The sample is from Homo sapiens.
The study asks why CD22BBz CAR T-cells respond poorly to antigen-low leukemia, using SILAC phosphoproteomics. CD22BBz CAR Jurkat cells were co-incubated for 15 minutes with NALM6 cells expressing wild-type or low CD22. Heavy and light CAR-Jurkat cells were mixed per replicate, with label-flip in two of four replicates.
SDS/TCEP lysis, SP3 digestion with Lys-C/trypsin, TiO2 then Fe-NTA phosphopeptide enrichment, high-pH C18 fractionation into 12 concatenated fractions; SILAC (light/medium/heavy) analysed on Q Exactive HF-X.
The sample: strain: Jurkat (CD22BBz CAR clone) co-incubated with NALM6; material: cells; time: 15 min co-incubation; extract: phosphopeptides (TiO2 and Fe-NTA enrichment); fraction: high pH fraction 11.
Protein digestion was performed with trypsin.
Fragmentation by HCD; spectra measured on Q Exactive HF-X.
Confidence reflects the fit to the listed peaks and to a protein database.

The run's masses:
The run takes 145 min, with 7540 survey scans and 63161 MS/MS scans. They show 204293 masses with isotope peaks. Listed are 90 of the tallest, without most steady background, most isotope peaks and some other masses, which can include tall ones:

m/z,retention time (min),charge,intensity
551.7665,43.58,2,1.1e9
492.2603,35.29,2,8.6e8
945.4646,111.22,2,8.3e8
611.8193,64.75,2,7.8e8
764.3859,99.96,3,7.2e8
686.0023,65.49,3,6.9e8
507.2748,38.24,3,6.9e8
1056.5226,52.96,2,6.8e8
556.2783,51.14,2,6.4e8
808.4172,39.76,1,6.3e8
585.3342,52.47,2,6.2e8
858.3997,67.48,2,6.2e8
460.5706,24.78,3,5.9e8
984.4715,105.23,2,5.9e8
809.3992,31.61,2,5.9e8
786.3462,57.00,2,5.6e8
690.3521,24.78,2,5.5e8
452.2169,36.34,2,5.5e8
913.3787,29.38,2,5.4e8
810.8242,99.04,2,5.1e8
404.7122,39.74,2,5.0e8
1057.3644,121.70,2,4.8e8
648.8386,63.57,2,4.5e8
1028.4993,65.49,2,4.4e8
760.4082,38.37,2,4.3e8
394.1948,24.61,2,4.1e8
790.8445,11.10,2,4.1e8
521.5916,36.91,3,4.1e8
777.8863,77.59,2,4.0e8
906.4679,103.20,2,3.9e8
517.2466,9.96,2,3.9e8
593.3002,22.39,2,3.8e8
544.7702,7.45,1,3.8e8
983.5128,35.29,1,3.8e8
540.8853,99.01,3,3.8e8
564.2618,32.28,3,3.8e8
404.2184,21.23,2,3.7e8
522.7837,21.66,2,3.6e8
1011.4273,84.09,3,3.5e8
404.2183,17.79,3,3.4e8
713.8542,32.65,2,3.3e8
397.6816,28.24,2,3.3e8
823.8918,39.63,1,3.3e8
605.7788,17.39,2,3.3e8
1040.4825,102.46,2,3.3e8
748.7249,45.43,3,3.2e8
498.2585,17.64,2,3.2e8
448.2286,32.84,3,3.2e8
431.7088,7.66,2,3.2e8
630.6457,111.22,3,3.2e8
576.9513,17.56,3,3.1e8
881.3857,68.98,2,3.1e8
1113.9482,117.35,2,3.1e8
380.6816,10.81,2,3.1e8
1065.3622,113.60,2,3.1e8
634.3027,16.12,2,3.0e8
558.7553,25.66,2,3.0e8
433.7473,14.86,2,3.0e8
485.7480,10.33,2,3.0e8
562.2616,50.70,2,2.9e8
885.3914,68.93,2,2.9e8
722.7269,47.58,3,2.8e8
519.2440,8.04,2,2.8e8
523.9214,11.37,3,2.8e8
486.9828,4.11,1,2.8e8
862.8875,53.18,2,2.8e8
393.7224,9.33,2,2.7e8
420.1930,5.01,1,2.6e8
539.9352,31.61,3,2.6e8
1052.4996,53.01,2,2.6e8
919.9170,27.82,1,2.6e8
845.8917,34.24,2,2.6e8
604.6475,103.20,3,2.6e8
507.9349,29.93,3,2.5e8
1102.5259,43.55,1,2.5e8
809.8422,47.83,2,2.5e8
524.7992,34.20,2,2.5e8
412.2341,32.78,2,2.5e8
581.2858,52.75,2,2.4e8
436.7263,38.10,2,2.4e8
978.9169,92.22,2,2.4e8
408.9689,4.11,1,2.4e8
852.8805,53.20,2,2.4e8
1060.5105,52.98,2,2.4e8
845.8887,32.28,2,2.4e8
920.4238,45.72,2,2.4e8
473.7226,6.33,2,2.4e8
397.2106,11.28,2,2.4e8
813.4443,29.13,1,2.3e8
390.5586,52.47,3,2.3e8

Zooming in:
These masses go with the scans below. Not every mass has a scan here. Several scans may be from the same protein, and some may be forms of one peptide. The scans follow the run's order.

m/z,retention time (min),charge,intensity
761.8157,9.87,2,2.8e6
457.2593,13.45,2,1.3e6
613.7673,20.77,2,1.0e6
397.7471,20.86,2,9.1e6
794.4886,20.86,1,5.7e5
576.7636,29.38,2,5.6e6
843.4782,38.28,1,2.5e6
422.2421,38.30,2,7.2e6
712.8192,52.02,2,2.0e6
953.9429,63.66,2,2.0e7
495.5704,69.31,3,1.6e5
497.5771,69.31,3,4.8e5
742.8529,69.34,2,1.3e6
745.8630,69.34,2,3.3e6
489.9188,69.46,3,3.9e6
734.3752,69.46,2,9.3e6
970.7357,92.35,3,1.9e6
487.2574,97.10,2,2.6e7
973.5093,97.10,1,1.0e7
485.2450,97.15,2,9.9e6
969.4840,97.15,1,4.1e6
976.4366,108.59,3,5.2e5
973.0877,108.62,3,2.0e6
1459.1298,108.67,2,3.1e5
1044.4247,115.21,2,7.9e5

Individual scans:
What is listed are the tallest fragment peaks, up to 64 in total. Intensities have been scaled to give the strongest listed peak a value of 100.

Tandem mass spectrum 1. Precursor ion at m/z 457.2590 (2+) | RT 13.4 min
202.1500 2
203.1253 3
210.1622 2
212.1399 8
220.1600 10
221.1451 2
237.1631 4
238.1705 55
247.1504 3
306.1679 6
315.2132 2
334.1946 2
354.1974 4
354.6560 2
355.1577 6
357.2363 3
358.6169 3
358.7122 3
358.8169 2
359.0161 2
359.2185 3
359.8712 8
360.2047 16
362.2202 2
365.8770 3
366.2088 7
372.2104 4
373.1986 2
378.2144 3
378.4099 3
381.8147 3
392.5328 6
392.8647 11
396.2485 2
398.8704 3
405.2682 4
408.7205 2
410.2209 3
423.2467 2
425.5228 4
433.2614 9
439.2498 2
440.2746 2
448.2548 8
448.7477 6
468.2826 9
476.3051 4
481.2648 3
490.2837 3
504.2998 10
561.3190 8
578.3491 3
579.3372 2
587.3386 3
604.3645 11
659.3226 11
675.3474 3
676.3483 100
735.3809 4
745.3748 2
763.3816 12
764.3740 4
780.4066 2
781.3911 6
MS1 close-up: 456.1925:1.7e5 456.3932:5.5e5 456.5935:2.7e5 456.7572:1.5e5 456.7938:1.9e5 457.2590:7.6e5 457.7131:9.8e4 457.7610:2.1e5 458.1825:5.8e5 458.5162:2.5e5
Candidate: R(+6.02)GNVAGDSK(+4.03)
Assignment confidence: 99%
Competing matches: nothing close
Annotated peaks:
y2	238.1705
y4	410.2209
y5	481.2648
b3	334.1946
b4	433.2614
b5	504.2998
b6	561.3190
b7	676.3483
b8	763.3816
y2-H2O	220.1600
y2-NH3	221.1451
b2-NH3	203.1253
b7-NH3	659.3226
b8-H2O	745.3748
a4	405.2682
a5	476.3051
a8	735.3809
prec-H2O²⁺	448.2548
prec-NH3²⁺	448.7477

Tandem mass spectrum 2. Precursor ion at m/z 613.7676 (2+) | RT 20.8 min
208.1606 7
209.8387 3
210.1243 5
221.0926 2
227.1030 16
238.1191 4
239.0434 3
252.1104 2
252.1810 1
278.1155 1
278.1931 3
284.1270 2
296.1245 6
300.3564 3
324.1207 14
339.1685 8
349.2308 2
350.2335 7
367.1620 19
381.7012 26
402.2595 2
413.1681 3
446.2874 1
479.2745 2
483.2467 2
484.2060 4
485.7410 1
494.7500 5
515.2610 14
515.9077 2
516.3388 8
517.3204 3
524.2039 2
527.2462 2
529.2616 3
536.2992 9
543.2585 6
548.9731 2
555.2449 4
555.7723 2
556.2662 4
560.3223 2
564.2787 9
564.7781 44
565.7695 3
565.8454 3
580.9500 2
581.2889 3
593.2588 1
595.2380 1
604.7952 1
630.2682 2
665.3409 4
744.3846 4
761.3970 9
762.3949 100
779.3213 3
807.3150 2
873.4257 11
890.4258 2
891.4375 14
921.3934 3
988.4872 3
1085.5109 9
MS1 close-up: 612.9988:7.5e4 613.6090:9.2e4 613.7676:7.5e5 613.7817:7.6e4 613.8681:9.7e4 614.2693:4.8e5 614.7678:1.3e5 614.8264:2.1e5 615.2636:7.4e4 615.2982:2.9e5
Candidate: AS(+79.97)PEPEGEAAGK(+4.03)
Assignment confidence: 99%
Competing matches: nothing close
Annotated peaks:
y2	208.1606
y4	350.2335
y5	479.2745
y6	536.2992
y7	665.3409
y8	762.3949
y8²⁺	381.7012
y9	891.4375
y10	988.4872
y10²⁺	494.7500
b2	239.0434
y8-H2O	744.3846
y9-H2O	873.4257
y10-H2O²⁺	485.7410
y11-H3PO4²⁺	529.2616
b3-H3PO4	238.1191
b4-H3PO4	367.1620
b6-H3PO4	593.2588
b8-H3PO4	779.3213
b10-H3PO4	921.3934
prec-H3PO4²⁺	564.7781
internal PE	227.1030
internal PEG	284.1270
internal EPEG	413.1681
internal PEGEA	484.2060
internal PEGEAA	555.2449

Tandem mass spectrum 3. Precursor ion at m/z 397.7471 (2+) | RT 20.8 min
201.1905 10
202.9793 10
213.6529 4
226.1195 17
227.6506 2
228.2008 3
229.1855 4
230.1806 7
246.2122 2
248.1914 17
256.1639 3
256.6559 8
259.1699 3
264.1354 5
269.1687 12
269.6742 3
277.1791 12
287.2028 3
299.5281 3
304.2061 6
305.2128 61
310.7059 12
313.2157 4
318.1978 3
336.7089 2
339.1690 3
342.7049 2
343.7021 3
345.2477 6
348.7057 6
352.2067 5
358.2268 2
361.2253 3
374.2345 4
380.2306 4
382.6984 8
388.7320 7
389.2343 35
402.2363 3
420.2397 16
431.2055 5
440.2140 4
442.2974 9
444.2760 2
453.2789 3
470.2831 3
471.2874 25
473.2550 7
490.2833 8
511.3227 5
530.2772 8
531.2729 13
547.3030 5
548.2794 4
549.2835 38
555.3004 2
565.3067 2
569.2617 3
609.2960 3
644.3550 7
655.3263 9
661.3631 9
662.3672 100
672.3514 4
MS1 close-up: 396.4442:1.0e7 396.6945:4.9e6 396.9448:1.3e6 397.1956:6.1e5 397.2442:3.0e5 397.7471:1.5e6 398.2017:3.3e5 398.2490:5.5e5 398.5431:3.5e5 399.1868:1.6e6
Candidate: K(+4.03)LEDGPK(+4.03)
Assignment confidence: 99%
Competing matches: nothing close
Annotated peaks:
y2	248.1914
y3	305.2128
y4	420.2397
y5	549.2835
y6	662.3672
b2	246.2122
b4	490.2833
b5	547.3030
b6	644.3550
y2-H2O	230.1806
y3-H2O	287.2028
y5-H2O	531.2729
b2-H2O	228.2008
b2-NH3	229.1855
b3-NH3	358.2268
b4-NH3	473.2550
b5-NH3	530.2772
prec-NH3²⁺	389.2343

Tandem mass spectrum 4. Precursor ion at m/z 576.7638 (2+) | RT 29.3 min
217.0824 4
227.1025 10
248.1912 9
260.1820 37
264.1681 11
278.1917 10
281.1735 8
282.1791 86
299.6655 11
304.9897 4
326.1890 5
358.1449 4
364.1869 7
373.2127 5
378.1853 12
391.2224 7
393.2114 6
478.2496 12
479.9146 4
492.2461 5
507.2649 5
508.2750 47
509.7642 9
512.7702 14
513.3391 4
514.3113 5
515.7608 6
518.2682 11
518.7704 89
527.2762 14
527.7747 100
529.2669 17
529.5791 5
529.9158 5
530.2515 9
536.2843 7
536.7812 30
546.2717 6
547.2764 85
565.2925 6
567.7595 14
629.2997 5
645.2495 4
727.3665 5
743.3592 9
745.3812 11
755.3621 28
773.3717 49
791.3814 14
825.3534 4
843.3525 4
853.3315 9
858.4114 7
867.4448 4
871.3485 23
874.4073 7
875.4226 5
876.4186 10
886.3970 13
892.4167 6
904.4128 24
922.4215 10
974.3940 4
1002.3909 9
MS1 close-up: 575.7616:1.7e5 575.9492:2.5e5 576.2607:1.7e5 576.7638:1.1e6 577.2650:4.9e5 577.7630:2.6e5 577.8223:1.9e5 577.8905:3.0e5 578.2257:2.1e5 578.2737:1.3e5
Candidate: unassigned

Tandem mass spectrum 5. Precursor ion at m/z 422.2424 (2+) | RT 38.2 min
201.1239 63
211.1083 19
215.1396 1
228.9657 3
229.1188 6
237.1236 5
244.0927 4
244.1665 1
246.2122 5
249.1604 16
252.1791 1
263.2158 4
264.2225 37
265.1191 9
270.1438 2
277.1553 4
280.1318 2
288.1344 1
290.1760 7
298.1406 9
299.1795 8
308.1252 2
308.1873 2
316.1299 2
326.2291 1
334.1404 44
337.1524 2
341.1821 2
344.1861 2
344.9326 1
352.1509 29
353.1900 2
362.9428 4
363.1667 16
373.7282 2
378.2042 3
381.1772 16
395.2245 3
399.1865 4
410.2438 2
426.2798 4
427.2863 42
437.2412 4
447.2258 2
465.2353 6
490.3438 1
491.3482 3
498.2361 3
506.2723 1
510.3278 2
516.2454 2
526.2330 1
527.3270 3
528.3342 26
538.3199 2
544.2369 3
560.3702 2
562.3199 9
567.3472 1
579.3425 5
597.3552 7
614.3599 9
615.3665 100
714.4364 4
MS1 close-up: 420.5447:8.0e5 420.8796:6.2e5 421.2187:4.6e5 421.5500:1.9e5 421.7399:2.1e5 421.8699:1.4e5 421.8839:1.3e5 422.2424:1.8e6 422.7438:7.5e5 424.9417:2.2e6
Candidate: EVSTYIK(+4.03)
Assignment confidence: 99%
Competing matches: nothing close
Annotated peaks:
y2	264.2225
y3	427.2863
y4	528.3342
y5	615.3665
y5²⁺	308.1873
y6	714.4364
b2	229.1188
y2-H2O	246.2122
y4-H2O	510.3278
y5-H2O	597.3552
y5-H2O²⁺	299.1795
b2-H2O	211.1083
b3-H2O	298.1406
b4-H2O	399.1865
a2	201.1239
internal TY-CO	237.1236
internal YI-CO	249.1604
internal TY	265.1191
internal YI	277.1553
internal STY-H2O	334.1404
internal STY	352.1509
internal TYI	378.2042
internal STYI	465.2353

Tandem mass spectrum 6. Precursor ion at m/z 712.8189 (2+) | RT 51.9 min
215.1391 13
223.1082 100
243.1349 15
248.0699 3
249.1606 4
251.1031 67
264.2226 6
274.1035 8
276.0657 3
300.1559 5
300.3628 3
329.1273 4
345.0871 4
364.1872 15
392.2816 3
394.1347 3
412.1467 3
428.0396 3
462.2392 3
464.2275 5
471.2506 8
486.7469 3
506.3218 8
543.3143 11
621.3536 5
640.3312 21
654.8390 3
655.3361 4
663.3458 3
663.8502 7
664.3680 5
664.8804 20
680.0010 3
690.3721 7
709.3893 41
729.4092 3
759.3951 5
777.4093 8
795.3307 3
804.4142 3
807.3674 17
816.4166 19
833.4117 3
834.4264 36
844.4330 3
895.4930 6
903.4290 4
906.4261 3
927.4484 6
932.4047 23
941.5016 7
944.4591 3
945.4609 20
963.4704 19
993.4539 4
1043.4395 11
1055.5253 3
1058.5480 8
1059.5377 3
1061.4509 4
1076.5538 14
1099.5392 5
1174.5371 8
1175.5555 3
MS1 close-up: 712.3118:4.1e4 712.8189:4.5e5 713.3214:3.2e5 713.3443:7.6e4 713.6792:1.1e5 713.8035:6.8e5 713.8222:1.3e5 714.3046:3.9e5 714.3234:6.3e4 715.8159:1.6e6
Candidate: SYLEGSS(+79.97)DNQLK(+4.03)
Assignment confidence: 65%
Competing matches: SYLEGS(+79.97)SDNQLK(+4.03) (35%)
Annotated peaks for the first candidate:
y2	264.2226
y3	392.2816
y4	506.3218
y5	621.3536
y8	932.4047
y9	1061.4509
y10	1174.5371
b2	251.1031
b3	364.1872
y6-H3PO4	690.3721
y7-H3PO4	777.4093
y8-H3PO4	834.4264
y9-H3PO4	963.4704
y9-H2O	1043.4395
y10-H3PO4	1076.5538
a2	223.1082
internal LE-CO	215.1391
internal LE	243.1349
internal EGS	274.1035
internal LEG	300.1559

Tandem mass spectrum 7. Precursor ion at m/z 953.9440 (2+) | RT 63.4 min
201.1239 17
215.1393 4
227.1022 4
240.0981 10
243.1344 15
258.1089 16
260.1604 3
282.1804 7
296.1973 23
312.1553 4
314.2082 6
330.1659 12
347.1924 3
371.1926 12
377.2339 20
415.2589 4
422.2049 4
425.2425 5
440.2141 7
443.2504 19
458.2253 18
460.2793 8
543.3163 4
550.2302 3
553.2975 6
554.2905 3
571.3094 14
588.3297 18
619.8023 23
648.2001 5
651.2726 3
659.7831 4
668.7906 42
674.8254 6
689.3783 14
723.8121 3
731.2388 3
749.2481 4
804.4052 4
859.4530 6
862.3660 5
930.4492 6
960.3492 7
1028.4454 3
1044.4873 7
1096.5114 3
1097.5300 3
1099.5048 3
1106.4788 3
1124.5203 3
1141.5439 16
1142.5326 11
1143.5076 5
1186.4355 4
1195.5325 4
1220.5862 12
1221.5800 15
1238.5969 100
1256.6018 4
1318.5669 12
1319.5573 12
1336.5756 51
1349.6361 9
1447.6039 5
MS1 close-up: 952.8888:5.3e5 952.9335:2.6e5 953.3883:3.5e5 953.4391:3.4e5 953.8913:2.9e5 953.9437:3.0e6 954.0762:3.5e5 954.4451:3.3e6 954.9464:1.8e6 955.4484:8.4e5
Candidate: ISLEQPPNGS(+79.97)DTPNPEK(+4.03)
Assignment confidence: 99%
Competing matches: nothing close
Annotated peaks:
y3	377.2339
y5	588.3297
y6	689.3783
y7	804.4052
y12	1336.5756
y12²⁺	668.7906
b2	201.1239
b3	314.2082
b4	443.2504
b5	571.3094
b12	1319.5573
y9-H3PO4	930.4492
y10-H3PO4	1044.4873
y11-H3PO4	1141.5439
y12-H3PO4	1238.5969
y12-H2O	1318.5669
y12-H3PO4²⁺	619.8023
y12-H2O²⁺	659.7831
y13-NH3	1447.6039
y13-H2O²⁺	723.8121
b3-H2O	296.1973
b4-H2O	425.2425
b5-H2O	553.2975
b12-H3PO4	1221.5800
a4	415.2589
a5	543.3163
internal LE-CO	215.1393
internal PE	227.1022
internal EQ-H2O	240.0981
internal LE	243.1344
internal EQ	258.1089
internal SLE-H2O	312.1553
internal SLE	330.1659
internal LEQ	371.1926
internal SLEQ	458.2253
internal PPNGS(+79.97)D	648.2001

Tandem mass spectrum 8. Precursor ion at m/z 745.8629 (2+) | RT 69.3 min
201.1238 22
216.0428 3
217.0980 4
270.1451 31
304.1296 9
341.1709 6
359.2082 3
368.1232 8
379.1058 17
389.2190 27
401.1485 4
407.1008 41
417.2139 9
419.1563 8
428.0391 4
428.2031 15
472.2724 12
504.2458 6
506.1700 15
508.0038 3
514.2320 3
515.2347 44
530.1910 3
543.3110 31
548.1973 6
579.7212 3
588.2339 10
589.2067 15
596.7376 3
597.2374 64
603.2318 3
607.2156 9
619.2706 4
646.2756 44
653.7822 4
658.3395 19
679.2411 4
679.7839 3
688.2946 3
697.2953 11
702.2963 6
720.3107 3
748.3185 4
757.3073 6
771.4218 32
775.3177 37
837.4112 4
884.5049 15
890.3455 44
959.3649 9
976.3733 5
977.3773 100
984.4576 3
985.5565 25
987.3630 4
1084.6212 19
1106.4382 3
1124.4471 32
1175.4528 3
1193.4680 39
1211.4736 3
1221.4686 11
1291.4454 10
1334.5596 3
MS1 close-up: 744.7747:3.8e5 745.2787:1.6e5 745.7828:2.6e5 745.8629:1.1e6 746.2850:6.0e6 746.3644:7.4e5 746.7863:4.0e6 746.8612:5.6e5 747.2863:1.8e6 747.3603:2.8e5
Candidate: YY(+79.97)VTIIDAPGHR(+6.02)
Assignment confidence: 95%
Competing matches: nothing close
Annotated peaks:
y4	472.2724
y5	543.3110
y6	658.3395
y7	771.4218
y8	884.5049
y9	985.5565
y10	1084.6212
b2	407.1008
b3	506.1700
b4	607.2156
b4-H2O	589.2067
b5-H2O	702.2963
a2	379.1058
immonium Y(ph)	216.0428

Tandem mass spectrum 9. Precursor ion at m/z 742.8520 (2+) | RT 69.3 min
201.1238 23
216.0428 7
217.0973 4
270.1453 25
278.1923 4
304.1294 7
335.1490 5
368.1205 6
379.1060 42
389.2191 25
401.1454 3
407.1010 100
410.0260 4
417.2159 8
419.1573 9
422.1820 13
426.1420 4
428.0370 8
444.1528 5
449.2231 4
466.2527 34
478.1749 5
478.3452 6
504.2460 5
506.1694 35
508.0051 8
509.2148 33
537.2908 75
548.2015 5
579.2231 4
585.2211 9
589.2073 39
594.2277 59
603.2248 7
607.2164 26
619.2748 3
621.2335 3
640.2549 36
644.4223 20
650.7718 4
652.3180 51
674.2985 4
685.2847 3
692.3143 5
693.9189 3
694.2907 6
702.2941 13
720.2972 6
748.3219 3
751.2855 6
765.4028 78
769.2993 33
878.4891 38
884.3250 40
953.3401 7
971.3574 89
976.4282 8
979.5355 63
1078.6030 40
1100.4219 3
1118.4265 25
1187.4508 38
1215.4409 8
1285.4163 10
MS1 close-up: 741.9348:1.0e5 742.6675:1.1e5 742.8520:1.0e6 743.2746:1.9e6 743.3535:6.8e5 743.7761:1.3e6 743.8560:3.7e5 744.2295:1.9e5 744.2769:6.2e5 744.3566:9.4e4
Relative to scan 8, the neutral mass is about 6.02 Da lighter. Recurring here: that scan's b2, b3 and b4. Moved by the same mass: scan 8's y4 to 466.2527, y5 to 537.2908, y6 to 652.3180, y7 to 765.4028, y8 to 878.4891.
Candidate: YY(+79.97)VTIIDAPGHR
Assignment confidence: 95%
Competing matches: nothing close
Annotated peaks:
y4	466.2527
y5	537.2908
y6	652.3180
y7	765.4028
y8	878.4891
y9	979.5355
y10	1078.6030
b2	407.1010
b3	506.1694
b4	607.2164
b5	720.2972
y4-NH3	449.2231
b4-H2O	589.2073
b5-H2O	702.2941
a2	379.1060
a3	478.1749
a4	579.2231
internal VT	201.1238
internal Y(+79.97)VT-H2O	426.1420
internal Y(+79.97)VT	444.1528
immonium Y(ph)	216.0428

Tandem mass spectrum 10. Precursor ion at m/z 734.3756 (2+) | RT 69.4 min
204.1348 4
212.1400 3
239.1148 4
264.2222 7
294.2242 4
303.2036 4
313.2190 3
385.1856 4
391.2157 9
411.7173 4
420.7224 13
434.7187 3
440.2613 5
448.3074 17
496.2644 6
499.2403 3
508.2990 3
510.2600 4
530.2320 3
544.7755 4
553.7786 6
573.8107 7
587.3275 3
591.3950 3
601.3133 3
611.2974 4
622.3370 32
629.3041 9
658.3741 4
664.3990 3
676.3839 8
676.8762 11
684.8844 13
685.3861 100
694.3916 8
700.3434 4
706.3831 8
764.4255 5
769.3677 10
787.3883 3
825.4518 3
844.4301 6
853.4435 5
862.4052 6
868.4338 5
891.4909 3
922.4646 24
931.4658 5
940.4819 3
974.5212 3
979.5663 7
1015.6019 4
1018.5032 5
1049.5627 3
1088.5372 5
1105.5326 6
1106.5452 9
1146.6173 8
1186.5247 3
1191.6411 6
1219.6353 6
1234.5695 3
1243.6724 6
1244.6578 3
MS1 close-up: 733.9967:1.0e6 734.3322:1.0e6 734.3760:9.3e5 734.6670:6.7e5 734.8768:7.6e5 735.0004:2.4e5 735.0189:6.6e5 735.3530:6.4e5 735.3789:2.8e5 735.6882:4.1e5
Candidate: NNR(+6.02)PAFFS(+79.97)PSLK(+4.03)
Assignment confidence: 98%
Competing matches: nothing close
Annotated peaks:
y2	264.2222
y4	448.3074
b3	391.2157
b7	853.4435
y6-H3PO4	664.3990
y9-H3PO4	979.5663
b8-H3PO4	922.4646
b9-H3PO4²⁺	510.2600
b10-H3PO4	1106.5452
b10-H2O	1186.5247
b10-H3PO4²⁺	553.7786
b11-H3PO4	1219.6353
a7	825.4518
prec-H3PO4²⁺	685.3861

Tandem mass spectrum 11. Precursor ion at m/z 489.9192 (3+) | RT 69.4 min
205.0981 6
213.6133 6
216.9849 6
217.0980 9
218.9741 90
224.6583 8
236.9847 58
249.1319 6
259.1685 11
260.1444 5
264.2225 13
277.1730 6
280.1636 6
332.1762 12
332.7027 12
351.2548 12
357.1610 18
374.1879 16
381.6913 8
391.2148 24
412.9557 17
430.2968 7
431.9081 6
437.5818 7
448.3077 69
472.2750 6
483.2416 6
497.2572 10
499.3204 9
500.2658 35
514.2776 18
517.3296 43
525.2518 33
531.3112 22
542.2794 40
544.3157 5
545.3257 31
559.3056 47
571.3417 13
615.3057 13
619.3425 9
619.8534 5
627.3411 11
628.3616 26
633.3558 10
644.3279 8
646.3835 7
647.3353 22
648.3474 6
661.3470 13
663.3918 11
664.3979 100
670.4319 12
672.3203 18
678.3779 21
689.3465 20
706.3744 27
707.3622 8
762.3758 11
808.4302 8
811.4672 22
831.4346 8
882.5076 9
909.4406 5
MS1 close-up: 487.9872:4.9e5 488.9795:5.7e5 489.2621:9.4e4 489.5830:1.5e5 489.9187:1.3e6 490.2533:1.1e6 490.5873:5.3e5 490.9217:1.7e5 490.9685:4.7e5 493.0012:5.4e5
Same neutral mass as scan 10, in a different charge state and at about the same time. Recurring here: scan 10's b3, y2 and y4.
Candidate: NNR(+6.02)PAFFS(+79.97)PSLK(+4.03)
Assignment confidence: 99%
Competing matches: nothing close
Annotated peaks:
y2	264.2225
y3	351.2548
y4	448.3077
y4²⁺	224.6583
y5	615.3057
y6	762.3758
y6²⁺	381.6913
y7	909.4406
b3	391.2148
b5	559.3056
b6	706.3744
y4-H2O	430.2968
y5-H3PO4	517.3296
y5-H3PO4²⁺	259.1685
y6-H3PO4	664.3979
y6-H3PO4²⁺	332.7027
y7-H3PO4	811.4672
y8-H3PO4	882.5076
y10-H3PO4²⁺	571.3417
y11-H3PO4²⁺	628.3616
b3-NH3	374.1879
b5-NH3	542.2794
b6-NH3	689.3465
a5	531.3112
a6	678.3779
internal NR(+6.02)	277.1730

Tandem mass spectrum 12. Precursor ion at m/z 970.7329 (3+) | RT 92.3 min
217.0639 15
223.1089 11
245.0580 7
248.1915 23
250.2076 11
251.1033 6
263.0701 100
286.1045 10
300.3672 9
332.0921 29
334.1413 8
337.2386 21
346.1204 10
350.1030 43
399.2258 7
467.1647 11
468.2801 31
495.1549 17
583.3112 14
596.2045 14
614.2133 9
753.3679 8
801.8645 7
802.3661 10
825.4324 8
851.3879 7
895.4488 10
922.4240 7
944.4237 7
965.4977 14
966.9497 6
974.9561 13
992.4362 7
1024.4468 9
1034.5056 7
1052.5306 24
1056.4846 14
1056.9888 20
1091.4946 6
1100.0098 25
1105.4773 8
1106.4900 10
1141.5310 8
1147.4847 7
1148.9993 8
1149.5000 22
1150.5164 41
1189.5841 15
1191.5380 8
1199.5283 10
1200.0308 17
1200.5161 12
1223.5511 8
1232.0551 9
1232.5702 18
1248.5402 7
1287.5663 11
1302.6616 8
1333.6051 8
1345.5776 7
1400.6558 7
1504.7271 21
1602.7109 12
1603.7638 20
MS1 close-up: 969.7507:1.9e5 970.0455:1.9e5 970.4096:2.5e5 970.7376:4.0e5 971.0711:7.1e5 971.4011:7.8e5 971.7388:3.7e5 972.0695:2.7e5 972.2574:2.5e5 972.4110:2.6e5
Candidate: M(+15.99)DSYTSYC(+57.02)NAVSDLHSAS(+79.97)EIDMSVK(+4.03)
Assignment confidence: 99%
Competing matches: nothing close
Annotated peaks:
y2	250.2076
y3	337.2386
y4	468.2801
y5	583.3112
y7	825.4324
y8	992.4362
y10	1150.5164
y11	1287.5663
y12	1400.6558
y14	1602.7109
y14²⁺	801.8645
y15²⁺	851.3879
y19²⁺	1105.4773
y20²⁺	1148.9993
y21²⁺	1199.5283
b2	263.0701
b3	350.1030
b5	614.2133
y9-H3PO4	965.4977
y10-H3PO4	1052.5306
y11-H3PO4	1189.5841
y12-H3PO4	1302.6616
y14-H3PO4	1504.7271
y15-H3PO4	1603.7638
y18-H3PO4²⁺	974.9561
y19-H3PO4²⁺	1056.4846
y20-H3PO4²⁺	1100.0098
y22-H3PO4²⁺	1232.0551
b2-H2O	245.0580
b3-CH4SO	286.1045
b3-H2O	332.0921
b4-H2O	495.1549
b5-H2O	596.2045
internal SY-CO	223.1089
internal SY	251.1033
internal C(+57.02)NA	346.1204
y14²⁺+i	802.3661
y19-H3PO4²⁺+i	1056.9888
y20²⁺+i	1149.5000
y21²⁺+i	1200.0308

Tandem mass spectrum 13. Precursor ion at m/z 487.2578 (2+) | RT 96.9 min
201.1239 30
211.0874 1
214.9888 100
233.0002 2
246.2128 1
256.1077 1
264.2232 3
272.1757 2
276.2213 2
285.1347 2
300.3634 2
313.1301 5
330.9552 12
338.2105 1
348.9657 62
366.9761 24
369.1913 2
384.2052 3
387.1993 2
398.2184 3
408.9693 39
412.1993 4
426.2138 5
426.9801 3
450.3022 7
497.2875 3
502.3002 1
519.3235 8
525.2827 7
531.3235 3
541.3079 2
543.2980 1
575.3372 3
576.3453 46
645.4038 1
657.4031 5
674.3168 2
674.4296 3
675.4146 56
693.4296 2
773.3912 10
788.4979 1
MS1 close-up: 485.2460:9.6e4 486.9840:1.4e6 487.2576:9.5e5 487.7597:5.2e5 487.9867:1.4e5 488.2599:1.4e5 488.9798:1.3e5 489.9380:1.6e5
Candidate: SLVGS(+79.97)WLK(+4.03)
Assignment confidence: 99%
Competing matches: nothing close
Annotated peaks:
y2	264.2232
y3	450.3022
y5	674.3168
y6	773.3912
y6²⁺	387.1993
b2	201.1239
y2-H2O	246.2128
y4-H3PO4	519.3235
y5-H3PO4	576.3453
y6-H3PO4	675.4146
y6-H3PO4²⁺	338.2105
y7-H3PO4	788.4979

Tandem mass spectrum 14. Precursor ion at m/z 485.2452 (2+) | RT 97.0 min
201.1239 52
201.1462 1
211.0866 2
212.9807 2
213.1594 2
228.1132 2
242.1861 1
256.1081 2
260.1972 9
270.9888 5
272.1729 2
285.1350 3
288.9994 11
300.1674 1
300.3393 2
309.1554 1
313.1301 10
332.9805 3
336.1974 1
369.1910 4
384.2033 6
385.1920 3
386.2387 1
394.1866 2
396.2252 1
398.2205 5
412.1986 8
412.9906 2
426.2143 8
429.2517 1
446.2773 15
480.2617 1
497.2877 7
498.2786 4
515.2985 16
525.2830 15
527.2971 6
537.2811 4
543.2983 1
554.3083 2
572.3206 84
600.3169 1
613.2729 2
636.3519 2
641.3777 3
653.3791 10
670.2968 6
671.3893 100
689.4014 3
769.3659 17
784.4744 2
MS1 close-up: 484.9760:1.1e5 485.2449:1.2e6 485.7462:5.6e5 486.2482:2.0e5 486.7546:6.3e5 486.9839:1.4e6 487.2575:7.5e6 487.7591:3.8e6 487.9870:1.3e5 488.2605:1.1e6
Compared with scan 13, this peptide measures about 4.03 Da lighter. Recurring here: scan 13's b2. Moved by the same mass: scan 13's y2 to 260.1972, y3 to 446.2773, y5 to 670.2968, y6 to 769.3659.
Candidate: SLVGS(+79.97)WLK
Assignment confidence: 98%
Competing matches: nothing close
Annotated peaks:
y2	260.1972
y3	446.2773
y4	613.2729
y5	670.2968
y6	769.3659
b2	201.1239
y2-H2O	242.1861
y3-NH3	429.2517
y4-H3PO4	515.2985
y5-H3PO4	572.3206
y6-H3PO4	671.3893
y6-H3PO4²⁺	336.1974
y7-H3PO4	784.4744
internal LV	213.1594

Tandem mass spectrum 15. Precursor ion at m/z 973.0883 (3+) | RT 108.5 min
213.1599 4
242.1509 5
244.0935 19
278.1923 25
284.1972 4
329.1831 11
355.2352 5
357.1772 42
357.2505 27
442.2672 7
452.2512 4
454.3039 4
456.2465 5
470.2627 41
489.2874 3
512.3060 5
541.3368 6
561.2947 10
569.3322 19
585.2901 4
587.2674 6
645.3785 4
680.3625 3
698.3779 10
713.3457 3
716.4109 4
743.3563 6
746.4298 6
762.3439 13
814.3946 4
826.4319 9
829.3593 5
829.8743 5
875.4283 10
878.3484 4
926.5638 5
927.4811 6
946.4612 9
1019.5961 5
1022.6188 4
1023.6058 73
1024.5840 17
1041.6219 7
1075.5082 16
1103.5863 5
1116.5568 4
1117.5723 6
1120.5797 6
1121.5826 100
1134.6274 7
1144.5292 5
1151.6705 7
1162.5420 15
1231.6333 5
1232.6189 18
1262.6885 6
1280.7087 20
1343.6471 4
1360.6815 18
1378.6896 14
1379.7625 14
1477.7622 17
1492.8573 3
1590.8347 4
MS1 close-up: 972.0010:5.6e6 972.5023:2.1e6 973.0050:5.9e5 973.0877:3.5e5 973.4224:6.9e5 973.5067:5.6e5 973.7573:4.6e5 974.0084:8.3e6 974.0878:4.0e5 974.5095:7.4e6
Candidate: RDDFLDLAESPNASDTEC(+57.02)S(+79.97)DEIPLK
Assignment confidence: 60%
Competing matches: RDDFLDLAESPNASDT(+79.97)EC(+57.02)SDEIPLK (15%); RDDFLDLAESPNAS(+79.97)DTEC(+57.02)SDEIPLK (15%)
Annotated peaks for the first candidate:
y3	357.2505
b6	762.3439
b7	875.4283
b8	946.4612
b9	1075.5082
b10	1162.5420
b10-H2O	1144.5292

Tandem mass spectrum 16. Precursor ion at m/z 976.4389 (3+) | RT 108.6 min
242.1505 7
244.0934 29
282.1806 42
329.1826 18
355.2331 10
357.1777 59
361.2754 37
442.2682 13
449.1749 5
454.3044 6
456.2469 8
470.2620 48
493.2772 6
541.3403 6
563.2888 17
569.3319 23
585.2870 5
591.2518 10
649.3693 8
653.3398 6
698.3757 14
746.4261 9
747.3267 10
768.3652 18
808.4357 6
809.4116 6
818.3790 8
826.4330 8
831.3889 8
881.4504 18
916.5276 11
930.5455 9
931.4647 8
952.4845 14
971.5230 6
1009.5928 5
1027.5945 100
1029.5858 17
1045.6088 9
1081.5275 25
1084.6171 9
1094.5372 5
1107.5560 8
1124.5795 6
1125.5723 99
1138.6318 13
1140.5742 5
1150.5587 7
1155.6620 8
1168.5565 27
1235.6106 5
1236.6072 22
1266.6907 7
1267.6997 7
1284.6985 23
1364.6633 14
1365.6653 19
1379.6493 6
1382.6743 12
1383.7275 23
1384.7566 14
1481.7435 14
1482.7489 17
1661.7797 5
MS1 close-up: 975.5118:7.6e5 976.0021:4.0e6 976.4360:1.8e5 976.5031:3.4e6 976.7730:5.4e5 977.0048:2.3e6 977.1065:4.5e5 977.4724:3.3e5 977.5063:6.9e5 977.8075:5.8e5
Candidate: R(+6.02)DDFLDLAESPNAS(+79.97)DTEC(+57.02)SDEIPLK(+4.03)
Assignment confidence: 50%
Competing matches: R(+6.02)DDFLDLAESPNASDT(+79.97)EC(+57.02)SDEIPLK(+4.03) (30%); R(+6.02)DDFLDLAESPNASDTEC(+57.02)S(+79.97)DEIPLK(+4.03) (5%)
Annotated peaks for the first candidate:
y3	361.2754
y9	1094.5372
b5	653.3398
b6	768.3652
b7	881.4504
b8	952.4845
b9	1081.5275
b10	1168.5565
b12	1379.6493
y15-H3PO4	1661.7797
y15-H3PO4²⁺	831.3889
b10-H2O	1150.5587

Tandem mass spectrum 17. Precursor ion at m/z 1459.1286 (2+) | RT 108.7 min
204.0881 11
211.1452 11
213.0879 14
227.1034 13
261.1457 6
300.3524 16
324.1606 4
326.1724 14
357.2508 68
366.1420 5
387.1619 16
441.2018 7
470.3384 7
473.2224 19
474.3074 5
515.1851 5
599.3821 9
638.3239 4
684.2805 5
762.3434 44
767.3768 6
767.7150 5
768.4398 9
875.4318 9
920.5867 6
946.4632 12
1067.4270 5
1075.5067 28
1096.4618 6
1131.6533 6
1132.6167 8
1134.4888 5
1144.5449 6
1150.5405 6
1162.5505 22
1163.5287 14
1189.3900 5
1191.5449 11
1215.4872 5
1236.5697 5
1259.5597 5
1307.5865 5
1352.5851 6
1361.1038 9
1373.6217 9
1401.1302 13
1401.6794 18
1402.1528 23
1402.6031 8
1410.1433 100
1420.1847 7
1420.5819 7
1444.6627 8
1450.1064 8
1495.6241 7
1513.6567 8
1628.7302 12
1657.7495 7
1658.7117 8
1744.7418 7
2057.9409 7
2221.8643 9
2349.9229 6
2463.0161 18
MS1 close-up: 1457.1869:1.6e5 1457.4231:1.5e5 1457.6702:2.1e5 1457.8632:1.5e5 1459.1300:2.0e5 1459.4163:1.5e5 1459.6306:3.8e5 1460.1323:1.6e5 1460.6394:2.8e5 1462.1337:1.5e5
Candidate: RDDFLDLAESPNAS(+79.97)DTEC(+57.02)SDEIPLK
Assignment confidence: 95%
Competing matches: nothing close
Annotated peaks:
y3	357.2508
y4	470.3384
y5	599.3821
y10	1191.5449
b3	387.1619
b6	762.3434
b7	875.4318
b8	946.4632
b9	1075.5067
b10	1162.5505
b12	1373.6217
b13	1444.6627
y15-H3PO4	1657.7495
y16-H3PO4	1744.7418
y19-H3PO4	2057.9409
b10-H2O	1144.5449
b15-H3PO4	1628.7302
b21-H3PO4	2349.9229
b22-H3PO4	2463.0161
prec-H3PO4²⁺	1410.1433
prec-H2O²⁺	1450.1064
internal IP	211.1452

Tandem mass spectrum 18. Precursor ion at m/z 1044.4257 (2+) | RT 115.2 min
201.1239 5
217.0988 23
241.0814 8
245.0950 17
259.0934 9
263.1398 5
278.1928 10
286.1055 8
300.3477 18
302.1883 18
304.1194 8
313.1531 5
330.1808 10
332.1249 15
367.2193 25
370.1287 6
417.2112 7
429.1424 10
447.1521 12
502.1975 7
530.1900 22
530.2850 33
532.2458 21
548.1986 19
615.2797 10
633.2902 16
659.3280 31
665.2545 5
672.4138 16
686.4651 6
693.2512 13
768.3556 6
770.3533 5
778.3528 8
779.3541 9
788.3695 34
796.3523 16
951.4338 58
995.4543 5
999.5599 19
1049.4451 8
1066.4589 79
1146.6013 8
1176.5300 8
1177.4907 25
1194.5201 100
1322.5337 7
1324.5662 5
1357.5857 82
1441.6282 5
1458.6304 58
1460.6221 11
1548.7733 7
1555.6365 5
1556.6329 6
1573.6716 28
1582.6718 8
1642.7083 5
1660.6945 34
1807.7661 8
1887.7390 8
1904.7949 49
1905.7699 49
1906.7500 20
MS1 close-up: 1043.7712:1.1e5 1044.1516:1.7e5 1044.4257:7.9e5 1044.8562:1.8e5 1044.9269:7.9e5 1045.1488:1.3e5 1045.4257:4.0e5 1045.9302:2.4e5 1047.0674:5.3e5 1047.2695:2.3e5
Candidate: LS(+79.97)FSDTYQDYEEYWR(+6.02)
Assignment confidence: 95%
Competing matches: LSFS(+79.97)DTYQDYEEYWR(+6.02) (5%)
Annotated peaks for the first candidate:
y2	367.2193
y3	530.2850
y4	659.3280
y5	788.3695
y6	951.4338
y7	1066.4589
y8	1194.5201
y9	1357.5857
y10	1458.6304
y11	1573.6716
y12	1660.6945
y13	1807.7661
y5-H2O	770.3533
y7-NH3	1049.4451
y8-NH3	1177.4907
y11-H2O	1555.6365
y11-NH3	1556.6329
b3-H3PO4	330.1808
b4-H3PO4	417.2112
b5-H3PO4	532.2458
b6-H3PO4	633.2902
b7-H3PO4	796.3523
internal EE-H2O	241.0814
internal EE	259.0934

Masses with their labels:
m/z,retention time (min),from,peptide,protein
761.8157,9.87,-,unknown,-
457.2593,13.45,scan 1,R(+6.02)GNVAGDSK(+4.03),EEF1A1 (or a close relative)
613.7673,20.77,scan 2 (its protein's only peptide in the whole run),AS(+79.97)PEPEGEAAGK(+4.03),IRF2BP1 (rests on one peptide)
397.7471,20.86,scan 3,K(+4.03)LEDGPK(+4.03),EEF1A1 (or a close relative)
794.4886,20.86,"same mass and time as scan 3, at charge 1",K(+4.03)LEDGPK(+4.03),EEF1A1 (or a close relative)
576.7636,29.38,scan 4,unknown,-
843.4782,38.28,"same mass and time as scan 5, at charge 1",EVSTYIK(+4.03),EEF1A1 (or a close relative)
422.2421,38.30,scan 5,EVSTYIK(+4.03),EEF1A1 (or a close relative)
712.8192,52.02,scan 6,SYLEGSS(+79.97)DNQLK(+4.03) (site uncertain),DDX20
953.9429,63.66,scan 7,ISLEQPPNGS(+79.97)DTPNPEK(+4.03),DDX20
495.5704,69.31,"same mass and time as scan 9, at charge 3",YY(+79.97)VTIIDAPGHR,EEF1A1 (or a close relative)
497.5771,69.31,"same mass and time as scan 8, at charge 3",YY(+79.97)VTIIDAPGHR(+6.02),EEF1A1 (or a close relative)
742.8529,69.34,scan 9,YY(+79.97)VTIIDAPGHR,EEF1A1 (or a close relative)
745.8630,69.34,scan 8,YY(+79.97)VTIIDAPGHR(+6.02),EEF1A1 (or a close relative)
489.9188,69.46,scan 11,NNR(+6.02)PAFFS(+79.97)PSLK(+4.03),KIAA0930
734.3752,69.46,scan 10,NNR(+6.02)PAFFS(+79.97)PSLK(+4.03),KIAA0930
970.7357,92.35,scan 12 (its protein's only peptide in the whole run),M(+15.99)DSYTSYC(+57.02)NAVSDLHSAS(+79.97)EIDMSVK(+4.03),SLC20A1 (rests on one peptide)
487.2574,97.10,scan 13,SLVGS(+79.97)WLK(+4.03),KIAA0930
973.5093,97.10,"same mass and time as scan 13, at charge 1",SLVGS(+79.97)WLK(+4.03),KIAA0930
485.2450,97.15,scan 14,SLVGS(+79.97)WLK,KIAA0930
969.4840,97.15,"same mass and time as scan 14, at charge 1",SLVGS(+79.97)WLK,KIAA0930
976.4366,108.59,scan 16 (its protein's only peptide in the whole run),R(+6.02)DDFLDLAESPNAS(+79.97)DTEC(+57.02)SDEIPLK(+4.03) (site uncertain),GRAMD4 (rests on one peptide)
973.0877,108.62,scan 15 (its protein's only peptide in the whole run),RDDFLDLAESPNASDTEC(+57.02)S(+79.97)DEIPLK (site uncertain),GRAMD4 (rests on one peptide)
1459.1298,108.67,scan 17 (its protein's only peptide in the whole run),RDDFLDLAESPNAS(+79.97)DTEC(+57.02)SDEIPLK,GRAMD4 (rests on one peptide)
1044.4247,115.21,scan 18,LS(+79.97)FSDTYQDYEEYWR(+6.02) (site uncertain),DDX20

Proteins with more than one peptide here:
- Scans 1, 3, 5, 8 and 9: 4 peptides of Elongation factor 1-alpha 1 (EEF1A1, P68104). These scans cover residues 85-96, 173-179, 322-330 and 386-392 of its 462 residues. Each could also come from a close relative.
- Scans 6, 7 and 18: 3 peptides of Probable ATP-dependent RNA helicase DDX20 (DDX20, Q9UHI6). These scans cover residues 672-683, 694-710 and 764-778 of its 824 residues.
- Scans 10, 11, 13 and 14: 2 peptides of Uncharacterized protein KIAA0930 (KIAA0930, Q6ICG6). These scans cover residues 297-308 and 358-365 of its 404 residues.